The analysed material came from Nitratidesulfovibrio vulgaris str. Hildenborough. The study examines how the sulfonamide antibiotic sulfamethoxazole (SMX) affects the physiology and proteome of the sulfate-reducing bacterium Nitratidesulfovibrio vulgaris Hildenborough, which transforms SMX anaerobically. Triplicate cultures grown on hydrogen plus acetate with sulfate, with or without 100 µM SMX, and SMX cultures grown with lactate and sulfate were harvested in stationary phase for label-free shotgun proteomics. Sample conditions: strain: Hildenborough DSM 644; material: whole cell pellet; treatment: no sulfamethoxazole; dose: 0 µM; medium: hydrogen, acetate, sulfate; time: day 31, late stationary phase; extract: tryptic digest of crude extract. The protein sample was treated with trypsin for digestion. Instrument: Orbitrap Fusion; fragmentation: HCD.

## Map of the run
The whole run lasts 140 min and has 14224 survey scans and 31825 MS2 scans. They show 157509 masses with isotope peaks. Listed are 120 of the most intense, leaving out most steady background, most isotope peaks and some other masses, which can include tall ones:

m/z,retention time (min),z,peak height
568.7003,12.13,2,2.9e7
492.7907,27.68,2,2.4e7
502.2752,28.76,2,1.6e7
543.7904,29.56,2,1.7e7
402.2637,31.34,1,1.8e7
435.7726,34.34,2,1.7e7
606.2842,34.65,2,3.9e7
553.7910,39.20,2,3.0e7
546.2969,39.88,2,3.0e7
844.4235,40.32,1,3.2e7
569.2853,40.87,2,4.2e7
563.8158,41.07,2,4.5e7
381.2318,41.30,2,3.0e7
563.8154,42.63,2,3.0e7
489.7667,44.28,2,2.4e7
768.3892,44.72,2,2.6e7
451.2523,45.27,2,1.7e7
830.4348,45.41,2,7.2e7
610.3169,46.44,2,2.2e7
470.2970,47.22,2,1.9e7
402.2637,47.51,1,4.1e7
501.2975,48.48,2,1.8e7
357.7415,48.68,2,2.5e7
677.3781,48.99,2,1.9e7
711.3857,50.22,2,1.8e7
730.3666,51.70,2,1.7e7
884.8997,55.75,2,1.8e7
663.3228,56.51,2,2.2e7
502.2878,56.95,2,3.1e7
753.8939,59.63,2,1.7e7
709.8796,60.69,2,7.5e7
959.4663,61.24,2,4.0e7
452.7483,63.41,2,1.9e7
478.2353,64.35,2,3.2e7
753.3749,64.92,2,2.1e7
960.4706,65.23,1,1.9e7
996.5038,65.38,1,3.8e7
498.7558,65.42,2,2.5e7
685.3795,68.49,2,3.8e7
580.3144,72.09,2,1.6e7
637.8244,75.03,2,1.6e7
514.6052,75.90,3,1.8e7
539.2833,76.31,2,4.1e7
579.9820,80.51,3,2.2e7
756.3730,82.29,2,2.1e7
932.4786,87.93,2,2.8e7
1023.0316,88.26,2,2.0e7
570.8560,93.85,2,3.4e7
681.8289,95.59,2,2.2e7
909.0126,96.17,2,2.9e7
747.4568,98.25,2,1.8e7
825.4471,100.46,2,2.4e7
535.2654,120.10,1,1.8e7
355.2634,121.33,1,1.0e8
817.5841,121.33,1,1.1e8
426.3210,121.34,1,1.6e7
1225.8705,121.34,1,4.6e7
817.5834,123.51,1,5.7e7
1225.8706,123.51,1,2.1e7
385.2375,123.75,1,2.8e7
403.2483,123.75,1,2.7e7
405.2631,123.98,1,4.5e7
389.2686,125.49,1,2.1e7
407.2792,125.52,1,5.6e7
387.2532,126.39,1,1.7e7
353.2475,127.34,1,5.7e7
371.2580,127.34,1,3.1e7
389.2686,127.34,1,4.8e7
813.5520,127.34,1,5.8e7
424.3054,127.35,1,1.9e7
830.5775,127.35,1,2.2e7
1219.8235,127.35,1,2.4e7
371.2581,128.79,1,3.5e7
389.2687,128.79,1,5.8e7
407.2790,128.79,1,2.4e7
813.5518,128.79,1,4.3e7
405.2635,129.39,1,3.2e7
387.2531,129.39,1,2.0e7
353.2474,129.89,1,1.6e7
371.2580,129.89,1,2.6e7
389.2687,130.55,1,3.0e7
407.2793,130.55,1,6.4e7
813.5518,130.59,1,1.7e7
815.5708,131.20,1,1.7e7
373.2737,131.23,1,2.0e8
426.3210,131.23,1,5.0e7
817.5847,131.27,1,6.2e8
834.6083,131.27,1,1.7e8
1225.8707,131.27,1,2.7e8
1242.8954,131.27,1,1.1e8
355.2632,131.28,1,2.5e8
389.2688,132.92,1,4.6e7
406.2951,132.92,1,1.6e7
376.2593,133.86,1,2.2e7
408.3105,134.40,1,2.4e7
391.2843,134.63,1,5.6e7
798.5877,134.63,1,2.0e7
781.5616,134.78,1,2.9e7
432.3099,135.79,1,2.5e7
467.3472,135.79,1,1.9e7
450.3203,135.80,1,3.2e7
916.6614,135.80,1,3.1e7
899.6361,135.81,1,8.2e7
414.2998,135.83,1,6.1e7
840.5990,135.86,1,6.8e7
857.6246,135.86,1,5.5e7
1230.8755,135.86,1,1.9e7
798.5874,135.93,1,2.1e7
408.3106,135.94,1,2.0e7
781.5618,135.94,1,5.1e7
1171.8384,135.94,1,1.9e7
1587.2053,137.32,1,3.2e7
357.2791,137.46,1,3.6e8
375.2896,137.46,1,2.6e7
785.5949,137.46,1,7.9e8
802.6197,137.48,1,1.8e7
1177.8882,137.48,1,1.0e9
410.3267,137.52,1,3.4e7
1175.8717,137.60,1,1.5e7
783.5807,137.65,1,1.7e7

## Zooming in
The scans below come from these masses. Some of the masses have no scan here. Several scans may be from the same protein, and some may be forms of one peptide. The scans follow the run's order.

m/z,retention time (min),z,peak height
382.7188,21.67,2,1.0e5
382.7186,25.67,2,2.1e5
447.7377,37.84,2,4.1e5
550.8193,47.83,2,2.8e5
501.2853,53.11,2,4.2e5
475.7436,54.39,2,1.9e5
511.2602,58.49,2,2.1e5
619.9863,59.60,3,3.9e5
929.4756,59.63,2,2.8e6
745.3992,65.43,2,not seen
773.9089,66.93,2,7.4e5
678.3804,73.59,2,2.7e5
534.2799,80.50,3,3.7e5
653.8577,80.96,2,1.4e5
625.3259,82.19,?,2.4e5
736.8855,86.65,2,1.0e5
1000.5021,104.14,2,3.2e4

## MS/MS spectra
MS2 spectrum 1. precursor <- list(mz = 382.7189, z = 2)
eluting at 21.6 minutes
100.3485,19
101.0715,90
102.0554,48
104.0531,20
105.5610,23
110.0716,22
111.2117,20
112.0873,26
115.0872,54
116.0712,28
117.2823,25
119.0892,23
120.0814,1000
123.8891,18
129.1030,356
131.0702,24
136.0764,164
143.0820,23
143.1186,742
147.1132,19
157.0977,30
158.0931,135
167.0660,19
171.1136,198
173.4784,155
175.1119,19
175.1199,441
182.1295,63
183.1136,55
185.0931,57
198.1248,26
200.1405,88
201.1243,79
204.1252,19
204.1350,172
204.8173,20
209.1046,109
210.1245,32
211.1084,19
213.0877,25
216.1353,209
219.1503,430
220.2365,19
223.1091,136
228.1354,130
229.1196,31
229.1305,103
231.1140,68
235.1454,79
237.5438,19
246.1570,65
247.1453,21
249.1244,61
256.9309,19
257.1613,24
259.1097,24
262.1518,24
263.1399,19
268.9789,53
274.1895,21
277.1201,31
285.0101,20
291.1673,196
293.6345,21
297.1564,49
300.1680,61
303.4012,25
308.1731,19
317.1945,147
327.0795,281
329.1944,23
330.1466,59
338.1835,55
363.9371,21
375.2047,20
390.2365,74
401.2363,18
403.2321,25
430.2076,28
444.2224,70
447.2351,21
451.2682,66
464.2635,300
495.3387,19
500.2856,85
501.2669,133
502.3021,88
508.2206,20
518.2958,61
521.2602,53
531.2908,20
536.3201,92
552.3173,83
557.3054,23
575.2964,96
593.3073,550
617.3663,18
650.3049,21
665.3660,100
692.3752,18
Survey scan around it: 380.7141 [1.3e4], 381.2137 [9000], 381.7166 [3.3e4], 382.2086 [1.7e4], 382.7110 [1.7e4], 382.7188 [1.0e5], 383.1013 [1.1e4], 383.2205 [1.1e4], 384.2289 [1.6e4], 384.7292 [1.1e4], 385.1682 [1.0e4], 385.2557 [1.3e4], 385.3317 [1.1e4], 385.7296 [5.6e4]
Fragment ions:
mz,ion
147.1132,y1 +K
204.1350,y2 +G
665.3660,y7
201.1243,b2 +VT
129.1030,y1-H2O
183.1136,b2-H2O
120.0814,imm. F
Leading candidate: VTGFVGGK - very likely

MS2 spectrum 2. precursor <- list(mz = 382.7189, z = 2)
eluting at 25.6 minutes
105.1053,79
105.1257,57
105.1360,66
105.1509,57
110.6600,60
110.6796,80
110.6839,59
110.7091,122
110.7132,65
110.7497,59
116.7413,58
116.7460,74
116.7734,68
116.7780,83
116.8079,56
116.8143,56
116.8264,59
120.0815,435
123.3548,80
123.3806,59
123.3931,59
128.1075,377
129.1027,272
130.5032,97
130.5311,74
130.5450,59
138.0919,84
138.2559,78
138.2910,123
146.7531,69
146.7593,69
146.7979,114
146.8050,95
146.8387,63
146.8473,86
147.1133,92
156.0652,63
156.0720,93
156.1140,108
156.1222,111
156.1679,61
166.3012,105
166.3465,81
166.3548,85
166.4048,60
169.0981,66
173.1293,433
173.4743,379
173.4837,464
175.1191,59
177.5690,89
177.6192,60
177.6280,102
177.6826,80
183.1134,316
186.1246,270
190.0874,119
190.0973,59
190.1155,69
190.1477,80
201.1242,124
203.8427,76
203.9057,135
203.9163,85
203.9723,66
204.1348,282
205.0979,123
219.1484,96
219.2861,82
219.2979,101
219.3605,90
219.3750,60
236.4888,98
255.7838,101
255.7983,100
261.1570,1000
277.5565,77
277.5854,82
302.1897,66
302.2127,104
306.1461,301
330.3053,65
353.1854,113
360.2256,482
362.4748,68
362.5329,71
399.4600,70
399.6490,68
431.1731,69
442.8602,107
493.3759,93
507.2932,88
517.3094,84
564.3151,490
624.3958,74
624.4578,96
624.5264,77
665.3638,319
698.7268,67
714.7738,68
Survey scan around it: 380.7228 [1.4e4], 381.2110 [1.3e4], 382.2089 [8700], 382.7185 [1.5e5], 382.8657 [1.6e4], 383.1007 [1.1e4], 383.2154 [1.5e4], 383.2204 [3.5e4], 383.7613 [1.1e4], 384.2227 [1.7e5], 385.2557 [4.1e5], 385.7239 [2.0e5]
The same precursor as scan 1, but 4 min later. Recurring here: scan 1's b2, y1, y2 and y7.
Fragment ions:
mz,ion
147.1133,y1 +K
204.1348,y2 +G
261.1570,y3 +G
360.2256,y4 +V
507.2932,y5 +F
564.3151,y6 +G
665.3638,y7 +T
201.1242,b2 +VT
129.1027,y1-H2O
186.1246,y2-H2O
183.1134,b2-H2O
173.1293,a2
306.1461,internal-TGF
120.0815,imm. F
Leading candidate: VTGFVGGK - near certain

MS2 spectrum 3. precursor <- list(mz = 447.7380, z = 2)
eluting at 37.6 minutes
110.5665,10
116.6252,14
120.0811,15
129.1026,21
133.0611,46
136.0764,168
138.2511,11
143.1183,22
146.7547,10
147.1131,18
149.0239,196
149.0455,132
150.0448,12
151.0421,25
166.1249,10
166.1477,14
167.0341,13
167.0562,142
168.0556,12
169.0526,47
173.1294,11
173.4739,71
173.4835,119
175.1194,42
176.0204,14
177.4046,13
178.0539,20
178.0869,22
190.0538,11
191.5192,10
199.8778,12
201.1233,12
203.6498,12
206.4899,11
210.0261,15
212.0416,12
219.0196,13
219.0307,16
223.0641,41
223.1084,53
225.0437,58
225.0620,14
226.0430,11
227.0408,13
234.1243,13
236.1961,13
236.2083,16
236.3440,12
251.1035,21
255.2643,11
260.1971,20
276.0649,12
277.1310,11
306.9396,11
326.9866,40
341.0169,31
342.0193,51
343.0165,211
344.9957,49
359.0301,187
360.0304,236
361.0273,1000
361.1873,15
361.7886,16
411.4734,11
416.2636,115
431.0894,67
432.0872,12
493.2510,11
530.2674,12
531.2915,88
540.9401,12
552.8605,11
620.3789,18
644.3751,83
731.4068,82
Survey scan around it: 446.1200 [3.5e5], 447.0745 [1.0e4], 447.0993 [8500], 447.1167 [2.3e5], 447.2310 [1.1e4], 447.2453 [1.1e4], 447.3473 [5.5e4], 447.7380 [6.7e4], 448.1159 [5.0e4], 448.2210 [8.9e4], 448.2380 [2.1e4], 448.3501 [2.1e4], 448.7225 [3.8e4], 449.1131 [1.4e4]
Fragment ions:
mz,ion
175.1194,y1 +R
416.2636,y4 +GIA
531.2915,y5 +D
644.3751,y6 +I
731.4068,y7 +S
251.1035,b2 +YS
223.1084,a2
136.0764,imm. Y
Leading candidate: YSIDGIAR - near certain

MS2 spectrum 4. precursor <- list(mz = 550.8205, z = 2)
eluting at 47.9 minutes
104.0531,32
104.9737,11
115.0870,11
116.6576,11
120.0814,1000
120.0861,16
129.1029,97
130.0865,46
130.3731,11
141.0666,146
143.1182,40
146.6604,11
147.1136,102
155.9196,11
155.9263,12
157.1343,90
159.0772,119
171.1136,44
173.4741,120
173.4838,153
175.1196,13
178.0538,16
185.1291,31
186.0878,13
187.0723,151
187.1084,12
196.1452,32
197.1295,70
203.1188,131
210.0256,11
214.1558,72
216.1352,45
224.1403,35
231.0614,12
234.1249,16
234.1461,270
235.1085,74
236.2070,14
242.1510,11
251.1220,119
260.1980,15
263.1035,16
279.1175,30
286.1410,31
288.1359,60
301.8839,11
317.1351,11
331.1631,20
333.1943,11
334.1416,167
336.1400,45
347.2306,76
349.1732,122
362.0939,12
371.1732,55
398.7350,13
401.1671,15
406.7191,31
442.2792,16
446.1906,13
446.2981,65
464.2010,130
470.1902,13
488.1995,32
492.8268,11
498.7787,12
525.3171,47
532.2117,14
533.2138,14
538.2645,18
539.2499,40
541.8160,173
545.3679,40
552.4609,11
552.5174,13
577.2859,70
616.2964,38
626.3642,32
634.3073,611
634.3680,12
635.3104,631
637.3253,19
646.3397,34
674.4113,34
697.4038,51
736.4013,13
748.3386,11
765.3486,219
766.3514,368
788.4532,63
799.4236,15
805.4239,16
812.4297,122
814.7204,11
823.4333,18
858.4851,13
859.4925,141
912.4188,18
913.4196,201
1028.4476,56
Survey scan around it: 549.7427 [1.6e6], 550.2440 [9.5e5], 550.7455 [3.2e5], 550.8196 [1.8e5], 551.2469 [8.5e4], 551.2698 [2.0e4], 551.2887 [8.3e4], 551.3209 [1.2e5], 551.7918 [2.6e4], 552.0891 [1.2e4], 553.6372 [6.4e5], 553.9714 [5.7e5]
Fragment ions:
mz,ion
147.1136,y1 +K
260.1980,y2 +L
347.2306,y3 +S
446.2981,y4 +V
545.3679,y5 +V
674.4113,y6 +E
788.4532,y7 +N
859.4925,y8 +A
242.1510,b2 +QL
129.1029,y1-H2O
130.0865,y1-NH3
224.1403,b2-H2O
538.2645,b5-H2O
539.2499,b5-NH3
736.4013,b7-H2O
823.4333,b8-H2O
214.1558,a2
541.8160,parent-H2O++
Leading candidate: QLANEVVSLK - very likely
Another precursor seems to contribute: ADFMGLDDSK, charge 2, m/z 549.74; its peaks: b2 187.0723, y2 234.1461, b3 334.1416, y3 349.1732, y4 464.2010, y5 577.2859, y6 634.3073, y7 765.3486, y8 912.4188

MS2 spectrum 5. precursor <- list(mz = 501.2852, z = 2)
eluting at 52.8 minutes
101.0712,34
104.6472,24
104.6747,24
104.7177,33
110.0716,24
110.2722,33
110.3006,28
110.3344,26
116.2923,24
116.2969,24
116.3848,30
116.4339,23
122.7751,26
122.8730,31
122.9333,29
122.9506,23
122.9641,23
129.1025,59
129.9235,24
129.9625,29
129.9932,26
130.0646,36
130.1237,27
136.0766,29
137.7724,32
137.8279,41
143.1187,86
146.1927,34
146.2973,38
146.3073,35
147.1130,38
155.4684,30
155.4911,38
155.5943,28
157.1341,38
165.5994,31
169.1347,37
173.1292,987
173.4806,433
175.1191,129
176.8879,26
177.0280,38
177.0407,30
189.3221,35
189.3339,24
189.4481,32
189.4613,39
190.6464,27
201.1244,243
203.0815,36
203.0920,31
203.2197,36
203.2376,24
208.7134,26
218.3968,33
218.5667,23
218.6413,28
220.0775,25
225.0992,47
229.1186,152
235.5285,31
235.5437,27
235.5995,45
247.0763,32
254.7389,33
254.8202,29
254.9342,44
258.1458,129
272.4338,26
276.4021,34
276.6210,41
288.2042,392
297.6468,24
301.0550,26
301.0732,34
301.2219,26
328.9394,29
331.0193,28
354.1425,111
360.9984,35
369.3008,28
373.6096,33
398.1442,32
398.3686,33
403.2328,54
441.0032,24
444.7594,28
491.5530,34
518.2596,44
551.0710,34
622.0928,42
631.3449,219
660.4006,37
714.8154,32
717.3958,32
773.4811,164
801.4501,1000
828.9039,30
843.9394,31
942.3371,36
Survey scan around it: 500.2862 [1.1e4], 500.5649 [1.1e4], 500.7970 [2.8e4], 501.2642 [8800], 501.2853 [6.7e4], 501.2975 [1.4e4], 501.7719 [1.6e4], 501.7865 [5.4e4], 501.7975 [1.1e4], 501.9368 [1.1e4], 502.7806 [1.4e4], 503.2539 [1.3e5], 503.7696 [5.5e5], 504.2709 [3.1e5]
Fragment ions:
mz,ion
175.1191,y1 +R
288.2042,y2 +I
403.2328,y3 +D
518.2596,y4 +D
631.3449,y5 +I
801.4501,y7 +GL
201.1244,b2 +TV
258.1458,b3 +G
173.1292,a2
229.1186,internal-ID
Leading candidate: TVGLIDDIR - near certain

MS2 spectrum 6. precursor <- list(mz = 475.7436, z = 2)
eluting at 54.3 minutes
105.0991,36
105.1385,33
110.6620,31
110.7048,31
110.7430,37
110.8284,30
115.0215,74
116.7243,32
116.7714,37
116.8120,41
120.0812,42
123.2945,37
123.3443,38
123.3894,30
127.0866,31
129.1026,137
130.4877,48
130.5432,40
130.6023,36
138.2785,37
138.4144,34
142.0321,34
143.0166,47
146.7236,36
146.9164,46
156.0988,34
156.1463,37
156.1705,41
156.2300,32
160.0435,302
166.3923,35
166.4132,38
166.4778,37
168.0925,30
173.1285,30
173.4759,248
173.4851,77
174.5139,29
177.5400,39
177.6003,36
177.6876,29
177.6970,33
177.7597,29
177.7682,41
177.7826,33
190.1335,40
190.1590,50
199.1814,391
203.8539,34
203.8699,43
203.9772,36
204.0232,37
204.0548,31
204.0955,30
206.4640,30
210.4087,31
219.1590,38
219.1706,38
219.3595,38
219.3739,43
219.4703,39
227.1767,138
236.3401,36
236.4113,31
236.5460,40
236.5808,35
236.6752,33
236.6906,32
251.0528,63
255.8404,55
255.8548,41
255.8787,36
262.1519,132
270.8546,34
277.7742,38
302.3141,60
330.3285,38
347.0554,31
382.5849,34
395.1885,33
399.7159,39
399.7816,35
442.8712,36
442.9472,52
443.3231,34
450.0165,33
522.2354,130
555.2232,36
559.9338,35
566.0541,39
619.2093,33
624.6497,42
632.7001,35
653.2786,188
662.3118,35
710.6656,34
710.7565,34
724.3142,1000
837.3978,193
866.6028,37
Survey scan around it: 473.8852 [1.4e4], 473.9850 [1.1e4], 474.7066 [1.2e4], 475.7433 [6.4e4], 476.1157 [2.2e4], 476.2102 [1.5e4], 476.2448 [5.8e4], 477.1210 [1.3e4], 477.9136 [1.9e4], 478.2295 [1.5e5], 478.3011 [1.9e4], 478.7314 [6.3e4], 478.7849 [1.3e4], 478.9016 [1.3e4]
Fragment ions:
mz,ion
262.1519,y2 +SR
522.2354,y4 +ME
653.2786,y5 +M
724.3142,y6 +A
837.3978,y7 +L
227.1767,b2 +IL
199.1814,a2
Leading candidate: ILAMMESR - near certain

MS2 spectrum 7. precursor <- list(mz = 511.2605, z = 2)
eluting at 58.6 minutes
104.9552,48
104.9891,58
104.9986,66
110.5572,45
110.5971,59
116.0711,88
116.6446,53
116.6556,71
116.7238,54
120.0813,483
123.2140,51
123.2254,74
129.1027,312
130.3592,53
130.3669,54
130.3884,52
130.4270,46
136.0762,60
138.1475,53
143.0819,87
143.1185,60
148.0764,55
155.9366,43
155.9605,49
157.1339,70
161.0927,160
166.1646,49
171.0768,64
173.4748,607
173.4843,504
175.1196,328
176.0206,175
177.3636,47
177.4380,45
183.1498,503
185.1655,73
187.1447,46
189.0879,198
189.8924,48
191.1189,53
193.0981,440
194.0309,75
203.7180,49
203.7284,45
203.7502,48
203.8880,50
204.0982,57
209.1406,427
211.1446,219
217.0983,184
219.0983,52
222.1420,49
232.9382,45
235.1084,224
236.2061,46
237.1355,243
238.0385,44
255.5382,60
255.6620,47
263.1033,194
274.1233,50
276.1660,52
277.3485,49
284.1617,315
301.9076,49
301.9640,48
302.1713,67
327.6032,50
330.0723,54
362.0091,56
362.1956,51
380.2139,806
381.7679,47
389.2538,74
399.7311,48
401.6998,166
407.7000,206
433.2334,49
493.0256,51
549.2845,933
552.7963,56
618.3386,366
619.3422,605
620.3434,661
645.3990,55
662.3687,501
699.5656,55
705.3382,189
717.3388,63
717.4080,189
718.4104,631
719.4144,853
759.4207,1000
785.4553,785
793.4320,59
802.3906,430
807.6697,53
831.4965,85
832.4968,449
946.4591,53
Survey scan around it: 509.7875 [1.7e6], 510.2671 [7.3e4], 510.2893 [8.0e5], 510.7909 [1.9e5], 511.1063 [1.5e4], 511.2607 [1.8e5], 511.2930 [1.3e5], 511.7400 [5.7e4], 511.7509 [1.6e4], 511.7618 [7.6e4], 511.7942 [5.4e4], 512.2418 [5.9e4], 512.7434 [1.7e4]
Fragment ions:
mz,ion
175.1196,y1 +R
276.1660,y2 +T
389.2538,y3 +L
549.2845,y4 +C[Carbamidomethyl]
662.3687,y5 +I
759.4207,y6 +P
380.2139,y6++
263.1033,b2 +FD
235.1084,a2
120.0813,imm. F
Leading candidate: FDPIC[Carbamidomethyl]LTR - near certain

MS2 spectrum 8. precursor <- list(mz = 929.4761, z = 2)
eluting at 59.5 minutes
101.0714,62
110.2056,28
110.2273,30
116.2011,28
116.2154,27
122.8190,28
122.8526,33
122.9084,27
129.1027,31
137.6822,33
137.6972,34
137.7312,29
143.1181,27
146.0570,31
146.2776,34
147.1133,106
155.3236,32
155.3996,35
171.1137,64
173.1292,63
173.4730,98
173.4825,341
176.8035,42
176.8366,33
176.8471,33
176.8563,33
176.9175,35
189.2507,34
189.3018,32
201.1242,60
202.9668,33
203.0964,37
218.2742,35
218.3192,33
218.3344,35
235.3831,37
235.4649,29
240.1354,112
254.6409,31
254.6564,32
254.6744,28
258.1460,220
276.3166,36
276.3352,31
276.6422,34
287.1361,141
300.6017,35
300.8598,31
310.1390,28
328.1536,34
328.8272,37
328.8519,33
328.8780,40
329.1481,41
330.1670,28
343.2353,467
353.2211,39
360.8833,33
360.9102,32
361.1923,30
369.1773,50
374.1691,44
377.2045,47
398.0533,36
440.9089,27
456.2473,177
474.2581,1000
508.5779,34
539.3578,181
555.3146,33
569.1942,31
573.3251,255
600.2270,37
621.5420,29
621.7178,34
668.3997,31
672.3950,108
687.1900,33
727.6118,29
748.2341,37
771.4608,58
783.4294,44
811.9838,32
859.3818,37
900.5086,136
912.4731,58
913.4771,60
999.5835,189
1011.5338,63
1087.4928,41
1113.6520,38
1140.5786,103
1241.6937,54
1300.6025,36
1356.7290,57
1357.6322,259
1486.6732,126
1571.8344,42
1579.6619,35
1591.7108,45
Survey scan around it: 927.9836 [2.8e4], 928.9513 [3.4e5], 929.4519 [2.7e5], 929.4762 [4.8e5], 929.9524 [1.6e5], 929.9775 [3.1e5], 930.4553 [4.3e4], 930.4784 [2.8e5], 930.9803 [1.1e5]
Fragment ions:
mz,ion
147.1133,y1 +K
377.2045,y3 +TE
474.2581,y4 +P
573.3251,y5 +V
672.3950,y6 +V
771.4608,y7 +V
900.5086,y8 +E
999.5835,y9 +V
1241.6937,y11 +EI
1356.7290,y12 +D
1571.8344,y14 +SQ
287.1361,b3 +TGQ
374.1691,b4 +S
859.3818,b8
1087.4928,b10 +VE
129.1027,y1-H2O
258.1460,y2-H2O
456.2473,y4-H2O
555.3146,y5-H2O
600.2270,b6-NH3
310.1390,internal-PTE-H2O
328.1536,internal-PTE
101.0714,imm. Q
Leading candidate: TGQSQDEIVEVVVPTEK - near certain
Another precursor seems to contribute: GLSLEGC[Carbamidomethyl]EVEDEPVPVK, charge 2, m/z 928.95; its peaks: b2 171.1137, y3 343.2353, y5 539.3578, y6 668.3997, y7 783.4294, y8 912.4731, y9 1011.5338, y10 1140.5786, y12 1357.6322, y13 1486.6732

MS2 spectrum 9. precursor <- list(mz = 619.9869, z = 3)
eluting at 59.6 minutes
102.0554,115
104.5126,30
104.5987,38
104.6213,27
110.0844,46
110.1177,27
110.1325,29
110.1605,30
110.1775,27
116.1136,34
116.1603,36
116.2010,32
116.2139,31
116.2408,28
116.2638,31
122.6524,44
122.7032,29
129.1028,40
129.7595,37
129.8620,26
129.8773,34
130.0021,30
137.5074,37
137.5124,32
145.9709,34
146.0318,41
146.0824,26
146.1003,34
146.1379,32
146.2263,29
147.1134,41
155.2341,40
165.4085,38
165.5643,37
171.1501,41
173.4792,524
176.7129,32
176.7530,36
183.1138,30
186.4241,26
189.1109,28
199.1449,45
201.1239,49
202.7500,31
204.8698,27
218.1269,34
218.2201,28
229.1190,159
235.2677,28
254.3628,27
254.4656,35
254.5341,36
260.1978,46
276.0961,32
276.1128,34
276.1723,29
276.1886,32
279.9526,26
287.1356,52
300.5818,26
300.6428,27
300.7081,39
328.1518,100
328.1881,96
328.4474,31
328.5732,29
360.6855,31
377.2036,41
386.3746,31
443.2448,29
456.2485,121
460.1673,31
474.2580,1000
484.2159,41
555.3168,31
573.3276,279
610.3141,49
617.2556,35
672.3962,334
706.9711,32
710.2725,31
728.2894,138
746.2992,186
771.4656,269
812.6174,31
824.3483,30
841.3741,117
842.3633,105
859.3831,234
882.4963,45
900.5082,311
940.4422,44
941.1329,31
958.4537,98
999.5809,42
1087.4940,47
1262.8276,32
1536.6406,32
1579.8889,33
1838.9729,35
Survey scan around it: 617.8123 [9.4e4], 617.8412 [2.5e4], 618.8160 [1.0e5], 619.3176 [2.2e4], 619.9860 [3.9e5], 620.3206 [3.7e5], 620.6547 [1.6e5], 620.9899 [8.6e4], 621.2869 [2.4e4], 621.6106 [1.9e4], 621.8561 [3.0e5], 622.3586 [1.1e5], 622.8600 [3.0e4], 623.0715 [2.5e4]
The same neutral mass as scan 8, at another charge and at about the same time. The peaks in common include scan 8's y1, y3, y4, y5, y6, y7, y8 and y9.
Fragment ions:
mz,ion
147.1134,y1 +K
377.2036,y3 +TE
474.2580,y4 +P
573.3276,y5 +V
672.3962,y6 +V
771.4656,y7 +V
900.5082,y8 +E
999.5809,y9 +V
287.1356,b3 +TGQ
617.2556,b6 +SQD
746.2992,b7 +E
859.3831,b8 +I
958.4537,b9 +V
1087.4940,b10 +E
129.1028,y1-H2O
456.2485,y4-H2O
229.1190,y4-NH3++
555.3168,y5-H2O
328.1881,y6-NH3++
882.4963,y8-H2O
484.2159,b5-H2O
728.2894,b7-H2O
841.3741,b8-H2O
842.3633,b8-NH3
940.4422,b9-H2O
171.1501,internal-VV-CO
199.1449,internal-VV
328.1518,internal-PTE
460.1673,internal-SQDE
102.0554,imm. E
Leading candidate: TGQSQDEIVEVVVPTEK - near certain

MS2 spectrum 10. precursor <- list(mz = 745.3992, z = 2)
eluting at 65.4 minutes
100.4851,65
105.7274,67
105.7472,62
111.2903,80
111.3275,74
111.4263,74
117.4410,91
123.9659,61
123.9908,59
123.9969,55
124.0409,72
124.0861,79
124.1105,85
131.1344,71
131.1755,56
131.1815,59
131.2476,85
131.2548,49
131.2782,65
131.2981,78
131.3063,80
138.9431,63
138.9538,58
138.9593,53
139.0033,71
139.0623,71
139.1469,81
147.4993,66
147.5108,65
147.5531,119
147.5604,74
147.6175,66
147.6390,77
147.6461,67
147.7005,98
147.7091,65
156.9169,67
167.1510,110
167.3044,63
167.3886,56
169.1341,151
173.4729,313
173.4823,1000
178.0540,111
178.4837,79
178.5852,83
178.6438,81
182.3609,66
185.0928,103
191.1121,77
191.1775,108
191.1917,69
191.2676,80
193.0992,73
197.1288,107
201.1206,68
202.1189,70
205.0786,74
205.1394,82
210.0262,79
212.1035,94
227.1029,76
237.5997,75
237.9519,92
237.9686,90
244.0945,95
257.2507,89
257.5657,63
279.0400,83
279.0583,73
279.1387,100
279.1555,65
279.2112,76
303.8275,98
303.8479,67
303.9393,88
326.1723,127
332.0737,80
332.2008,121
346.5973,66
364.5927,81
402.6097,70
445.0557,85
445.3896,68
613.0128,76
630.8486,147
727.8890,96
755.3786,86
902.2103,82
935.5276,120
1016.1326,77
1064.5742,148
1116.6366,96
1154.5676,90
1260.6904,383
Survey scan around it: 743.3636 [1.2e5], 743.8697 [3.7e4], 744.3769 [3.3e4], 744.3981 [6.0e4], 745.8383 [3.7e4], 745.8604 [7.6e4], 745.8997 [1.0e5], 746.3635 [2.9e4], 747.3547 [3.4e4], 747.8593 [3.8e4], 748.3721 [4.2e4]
Fragment ions:
mz,ion
935.5276,y8
1064.5742,y9 +E
1260.6904,y11 +PV
630.8486,y11++
212.1035,b2-H2O
202.1189,a2
Leading candidate: QTPVELDFVQVSK - very likely

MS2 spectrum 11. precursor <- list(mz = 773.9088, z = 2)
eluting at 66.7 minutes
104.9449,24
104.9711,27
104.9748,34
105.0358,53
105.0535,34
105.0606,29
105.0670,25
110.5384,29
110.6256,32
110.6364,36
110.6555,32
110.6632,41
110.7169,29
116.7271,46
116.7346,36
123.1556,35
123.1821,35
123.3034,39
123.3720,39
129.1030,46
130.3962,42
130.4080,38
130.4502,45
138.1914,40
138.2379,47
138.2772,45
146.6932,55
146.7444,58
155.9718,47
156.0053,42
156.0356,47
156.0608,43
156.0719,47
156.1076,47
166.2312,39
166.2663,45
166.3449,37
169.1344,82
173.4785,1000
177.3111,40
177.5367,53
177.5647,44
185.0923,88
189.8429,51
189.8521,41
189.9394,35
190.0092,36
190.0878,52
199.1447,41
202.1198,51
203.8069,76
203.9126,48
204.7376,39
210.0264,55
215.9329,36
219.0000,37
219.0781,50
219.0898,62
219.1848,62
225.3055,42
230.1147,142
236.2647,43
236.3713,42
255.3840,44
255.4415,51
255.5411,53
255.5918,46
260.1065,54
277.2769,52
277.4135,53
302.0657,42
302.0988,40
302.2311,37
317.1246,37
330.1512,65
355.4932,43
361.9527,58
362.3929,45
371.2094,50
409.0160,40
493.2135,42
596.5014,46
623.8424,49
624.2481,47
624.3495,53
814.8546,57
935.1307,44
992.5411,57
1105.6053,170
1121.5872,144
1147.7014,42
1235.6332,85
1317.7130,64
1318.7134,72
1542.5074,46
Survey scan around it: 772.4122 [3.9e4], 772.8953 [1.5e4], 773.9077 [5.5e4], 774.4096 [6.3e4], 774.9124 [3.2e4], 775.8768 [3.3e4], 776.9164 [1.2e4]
Compared with scan 10, the neutral mass is about 57.02 Da heavier. Shifted by that mass: scan 10's y8 to 992.5411 (y9 here), y9 to 1121.5872 (y10 here), y11 to 1317.7130 (y12 here).
Fragment ions:
mz,ion
992.5411,y9
1121.5872,y10 +E
1317.7130,y12 +PV
230.1147,b2 +QT
202.1198,a2
1318.7134,y12 M+1
Leading candidate: QTPVELDFVQVSKG - toss-up

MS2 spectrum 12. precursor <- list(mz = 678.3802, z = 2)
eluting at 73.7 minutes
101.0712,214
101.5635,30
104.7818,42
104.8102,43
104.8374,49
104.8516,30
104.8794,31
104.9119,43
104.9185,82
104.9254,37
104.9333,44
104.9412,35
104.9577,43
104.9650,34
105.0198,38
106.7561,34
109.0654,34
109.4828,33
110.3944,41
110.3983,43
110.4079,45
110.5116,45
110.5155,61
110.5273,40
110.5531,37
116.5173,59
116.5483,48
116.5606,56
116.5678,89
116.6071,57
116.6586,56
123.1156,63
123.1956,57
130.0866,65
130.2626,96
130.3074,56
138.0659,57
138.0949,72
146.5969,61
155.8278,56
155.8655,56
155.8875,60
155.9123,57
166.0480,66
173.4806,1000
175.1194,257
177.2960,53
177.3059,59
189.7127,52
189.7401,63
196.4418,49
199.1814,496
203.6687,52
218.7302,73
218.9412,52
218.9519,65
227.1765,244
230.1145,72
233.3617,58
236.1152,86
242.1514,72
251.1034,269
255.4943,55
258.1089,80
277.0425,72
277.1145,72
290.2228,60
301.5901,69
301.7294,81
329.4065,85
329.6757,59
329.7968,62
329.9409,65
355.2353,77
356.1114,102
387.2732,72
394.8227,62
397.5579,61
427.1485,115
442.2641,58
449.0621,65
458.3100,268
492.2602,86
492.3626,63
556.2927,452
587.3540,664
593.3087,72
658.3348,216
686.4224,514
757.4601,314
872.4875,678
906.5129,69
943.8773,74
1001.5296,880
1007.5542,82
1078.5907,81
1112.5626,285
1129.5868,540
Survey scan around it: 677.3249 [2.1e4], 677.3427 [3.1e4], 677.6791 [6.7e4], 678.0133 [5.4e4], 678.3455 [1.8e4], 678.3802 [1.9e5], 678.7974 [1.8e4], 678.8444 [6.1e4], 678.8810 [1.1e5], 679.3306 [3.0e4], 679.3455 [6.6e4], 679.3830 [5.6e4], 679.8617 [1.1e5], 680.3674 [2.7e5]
Fragment ions:
mz,ion
175.1194,y1 +R
387.2732,y3 +LV
458.3100,y4 +A
587.3540,y5 +E
686.4224,y6 +V
757.4601,y7 +A
872.4875,y8 +D
1001.5296,y9 +E
1129.5868,y10 +Q
227.1765,b2 +LL
355.2353,b3 +Q
492.2602,y9-H2O++
1112.5626,y10-NH3
556.2927,y10-H2O++
199.1814,a2
230.1145,internal-QE-CO
242.1514,internal-LQ
258.1089,internal-QE
101.0712,imm. Q
Leading candidate: LLQEDAVEALVR - near certain

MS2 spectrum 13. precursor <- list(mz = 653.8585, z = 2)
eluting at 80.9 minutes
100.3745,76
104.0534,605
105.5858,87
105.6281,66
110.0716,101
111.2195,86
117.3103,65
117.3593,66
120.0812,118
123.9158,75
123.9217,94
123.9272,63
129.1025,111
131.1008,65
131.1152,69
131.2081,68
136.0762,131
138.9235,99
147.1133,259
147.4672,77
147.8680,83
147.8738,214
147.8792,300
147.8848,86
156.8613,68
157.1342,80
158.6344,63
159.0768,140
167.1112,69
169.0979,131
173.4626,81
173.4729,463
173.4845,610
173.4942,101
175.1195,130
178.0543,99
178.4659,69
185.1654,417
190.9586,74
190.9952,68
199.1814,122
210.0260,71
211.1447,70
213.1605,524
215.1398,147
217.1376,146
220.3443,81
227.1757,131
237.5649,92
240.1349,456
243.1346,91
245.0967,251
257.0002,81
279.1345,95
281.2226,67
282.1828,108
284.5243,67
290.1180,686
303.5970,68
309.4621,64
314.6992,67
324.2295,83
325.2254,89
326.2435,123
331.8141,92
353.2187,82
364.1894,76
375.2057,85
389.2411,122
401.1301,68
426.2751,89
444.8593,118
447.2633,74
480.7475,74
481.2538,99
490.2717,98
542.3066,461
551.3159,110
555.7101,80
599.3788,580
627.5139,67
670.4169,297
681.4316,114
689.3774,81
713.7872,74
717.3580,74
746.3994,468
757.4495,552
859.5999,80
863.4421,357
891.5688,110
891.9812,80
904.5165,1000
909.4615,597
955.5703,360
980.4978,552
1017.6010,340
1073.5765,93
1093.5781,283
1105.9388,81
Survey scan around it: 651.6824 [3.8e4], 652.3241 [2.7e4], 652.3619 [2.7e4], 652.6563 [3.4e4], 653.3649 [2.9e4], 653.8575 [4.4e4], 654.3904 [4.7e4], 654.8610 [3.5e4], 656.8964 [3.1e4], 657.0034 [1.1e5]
Fragment ions:
mz,ion
147.1133,y1 +K
389.2411,y3 +IE
599.3788,y5 +PI
670.4169,y6 +A
757.4495,y7 +S
904.5165,y8 +F
1017.6010,y9 +L
159.0768,b2 +TG
290.1180,b3 +M
129.1025,y1-H2O
282.1828,internal-API
324.2295,internal-PII
104.0534,imm. M
120.0812,imm. F
Leading candidate: TGMLFSAPIIEK - near certain
Another precursor seems to contribute: VLLAYGFPGNVR, charge 2, m/z 653.37; its peaks: y1 175.1195, b2 213.1605, b3 326.2435, y5 542.3066, y6 689.3774, y7 746.3994, y8 909.4615, y9 980.4978, y10 1093.5781

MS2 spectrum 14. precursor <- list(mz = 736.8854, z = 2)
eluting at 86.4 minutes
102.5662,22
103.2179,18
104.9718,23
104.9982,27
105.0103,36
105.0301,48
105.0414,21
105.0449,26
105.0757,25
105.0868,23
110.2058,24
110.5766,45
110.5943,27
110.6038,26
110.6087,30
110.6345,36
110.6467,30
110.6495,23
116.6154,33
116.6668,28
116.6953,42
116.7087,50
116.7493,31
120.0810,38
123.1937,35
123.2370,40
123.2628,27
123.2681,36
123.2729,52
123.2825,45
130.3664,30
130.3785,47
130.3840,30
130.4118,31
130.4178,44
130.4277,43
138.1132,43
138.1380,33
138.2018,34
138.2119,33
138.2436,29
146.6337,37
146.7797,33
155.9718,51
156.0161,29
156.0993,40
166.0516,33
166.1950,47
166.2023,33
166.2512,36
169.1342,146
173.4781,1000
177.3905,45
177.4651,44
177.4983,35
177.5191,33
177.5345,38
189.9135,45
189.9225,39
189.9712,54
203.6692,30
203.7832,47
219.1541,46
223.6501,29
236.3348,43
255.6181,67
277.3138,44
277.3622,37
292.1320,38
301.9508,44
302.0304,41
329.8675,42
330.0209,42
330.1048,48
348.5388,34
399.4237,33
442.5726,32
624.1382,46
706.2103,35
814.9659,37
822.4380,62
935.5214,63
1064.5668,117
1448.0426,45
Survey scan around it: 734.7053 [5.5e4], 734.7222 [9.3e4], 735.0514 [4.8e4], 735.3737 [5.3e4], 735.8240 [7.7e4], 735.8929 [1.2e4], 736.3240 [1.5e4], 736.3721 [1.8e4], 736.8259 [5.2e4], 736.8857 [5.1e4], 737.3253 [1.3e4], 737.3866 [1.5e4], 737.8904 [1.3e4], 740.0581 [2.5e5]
Fragment ions:
mz,ion
822.4380,y7
935.5214,y8 +L
1064.5668,y9 +E
292.1320,b3-H2O
120.0810,imm. F
Leading candidate: [Gln->pyro-Glu]-QTPVELDFVQVSK - very likely

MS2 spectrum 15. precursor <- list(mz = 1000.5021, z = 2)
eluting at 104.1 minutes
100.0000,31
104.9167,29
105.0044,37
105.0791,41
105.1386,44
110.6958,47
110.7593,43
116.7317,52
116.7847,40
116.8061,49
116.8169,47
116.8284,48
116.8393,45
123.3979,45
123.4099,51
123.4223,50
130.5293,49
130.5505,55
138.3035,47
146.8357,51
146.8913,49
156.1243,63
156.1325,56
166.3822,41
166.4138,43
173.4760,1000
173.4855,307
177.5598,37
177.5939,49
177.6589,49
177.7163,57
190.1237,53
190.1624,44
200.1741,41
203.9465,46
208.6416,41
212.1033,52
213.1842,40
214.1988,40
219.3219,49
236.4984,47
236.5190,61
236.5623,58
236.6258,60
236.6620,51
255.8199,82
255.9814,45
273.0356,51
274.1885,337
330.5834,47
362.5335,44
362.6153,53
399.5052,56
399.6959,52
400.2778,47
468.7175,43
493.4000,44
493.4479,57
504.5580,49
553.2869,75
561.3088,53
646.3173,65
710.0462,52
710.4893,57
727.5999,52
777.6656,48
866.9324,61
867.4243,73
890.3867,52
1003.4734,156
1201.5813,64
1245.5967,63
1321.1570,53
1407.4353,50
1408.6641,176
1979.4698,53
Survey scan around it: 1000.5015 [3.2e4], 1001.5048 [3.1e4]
Fragment ions:
mz,ion
274.1885,y2 +VR
646.3173,y6
890.3867,y8 +ED
1003.4734,y9 +L
1245.5967,y11 +EL
1408.6641,y12 +Y
866.9324,y15++ +PNL
867.4243,b8-NH3
Leading candidate: VPAPNLYELLEDDAADVR - very likely

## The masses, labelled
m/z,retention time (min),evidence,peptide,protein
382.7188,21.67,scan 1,VTGFVGGK,nusG
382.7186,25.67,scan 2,VTGFVGGK,nusG
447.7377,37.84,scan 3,YSIDGIAR,ParA family protein (Q72WT7)
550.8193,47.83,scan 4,QLANEVVSLK,ParA family protein (Q72WT7)
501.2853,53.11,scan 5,TVGLIDDIR,ParA family protein (Q72WT7)
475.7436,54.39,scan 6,ILAMMESR,nusG
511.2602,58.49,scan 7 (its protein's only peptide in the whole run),FDPIC[Carbamidomethyl]LTR,DUF1848 domain-containing protein (Q72C05) (rests on one peptide)
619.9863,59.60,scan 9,TGQSQDEIVEVVVPTEK,nusG
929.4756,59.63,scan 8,TGQSQDEIVEVVVPTEK,nusG
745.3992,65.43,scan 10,QTPVELDFVQVSK,nusG
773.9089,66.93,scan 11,QTPVELDFVQVSKG (uncertain),"nusG, if the peptide is right"
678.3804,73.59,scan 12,LLQEDAVEALVR,thiD
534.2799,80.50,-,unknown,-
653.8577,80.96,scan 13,TGMLFSAPIIEK,thiD
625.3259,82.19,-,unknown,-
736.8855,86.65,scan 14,[Gln->pyro-Glu]-QTPVELDFVQVSK,nusG
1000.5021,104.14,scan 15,VPAPNLYELLEDDAADVR,ParA family protein (Q72WT7)

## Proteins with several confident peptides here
- Scans 1, 2, 6, 8, 9, 10 and 14: 4 peptides of Transcription termination/antitermination protein NusG (nusG, Q727D2). These scans cover residues 35-51, 92-99, 113-120 and 170-182 of its 183 residues. Scan 11 may belong here too.
- Scans 3, 4, 5 and 15: 4 peptides of ParA family protein (DVUA0002, Q72WT7). These scans cover residues 57-74, 160-176 and 252-261 of its 272 residues.
- Scans 12 and 13: 2 peptides of hydroxymethylpyrimidine kinase (thiD, Q72DJ8). These scans cover residues 79-90 and 116-127 of its 268 residues.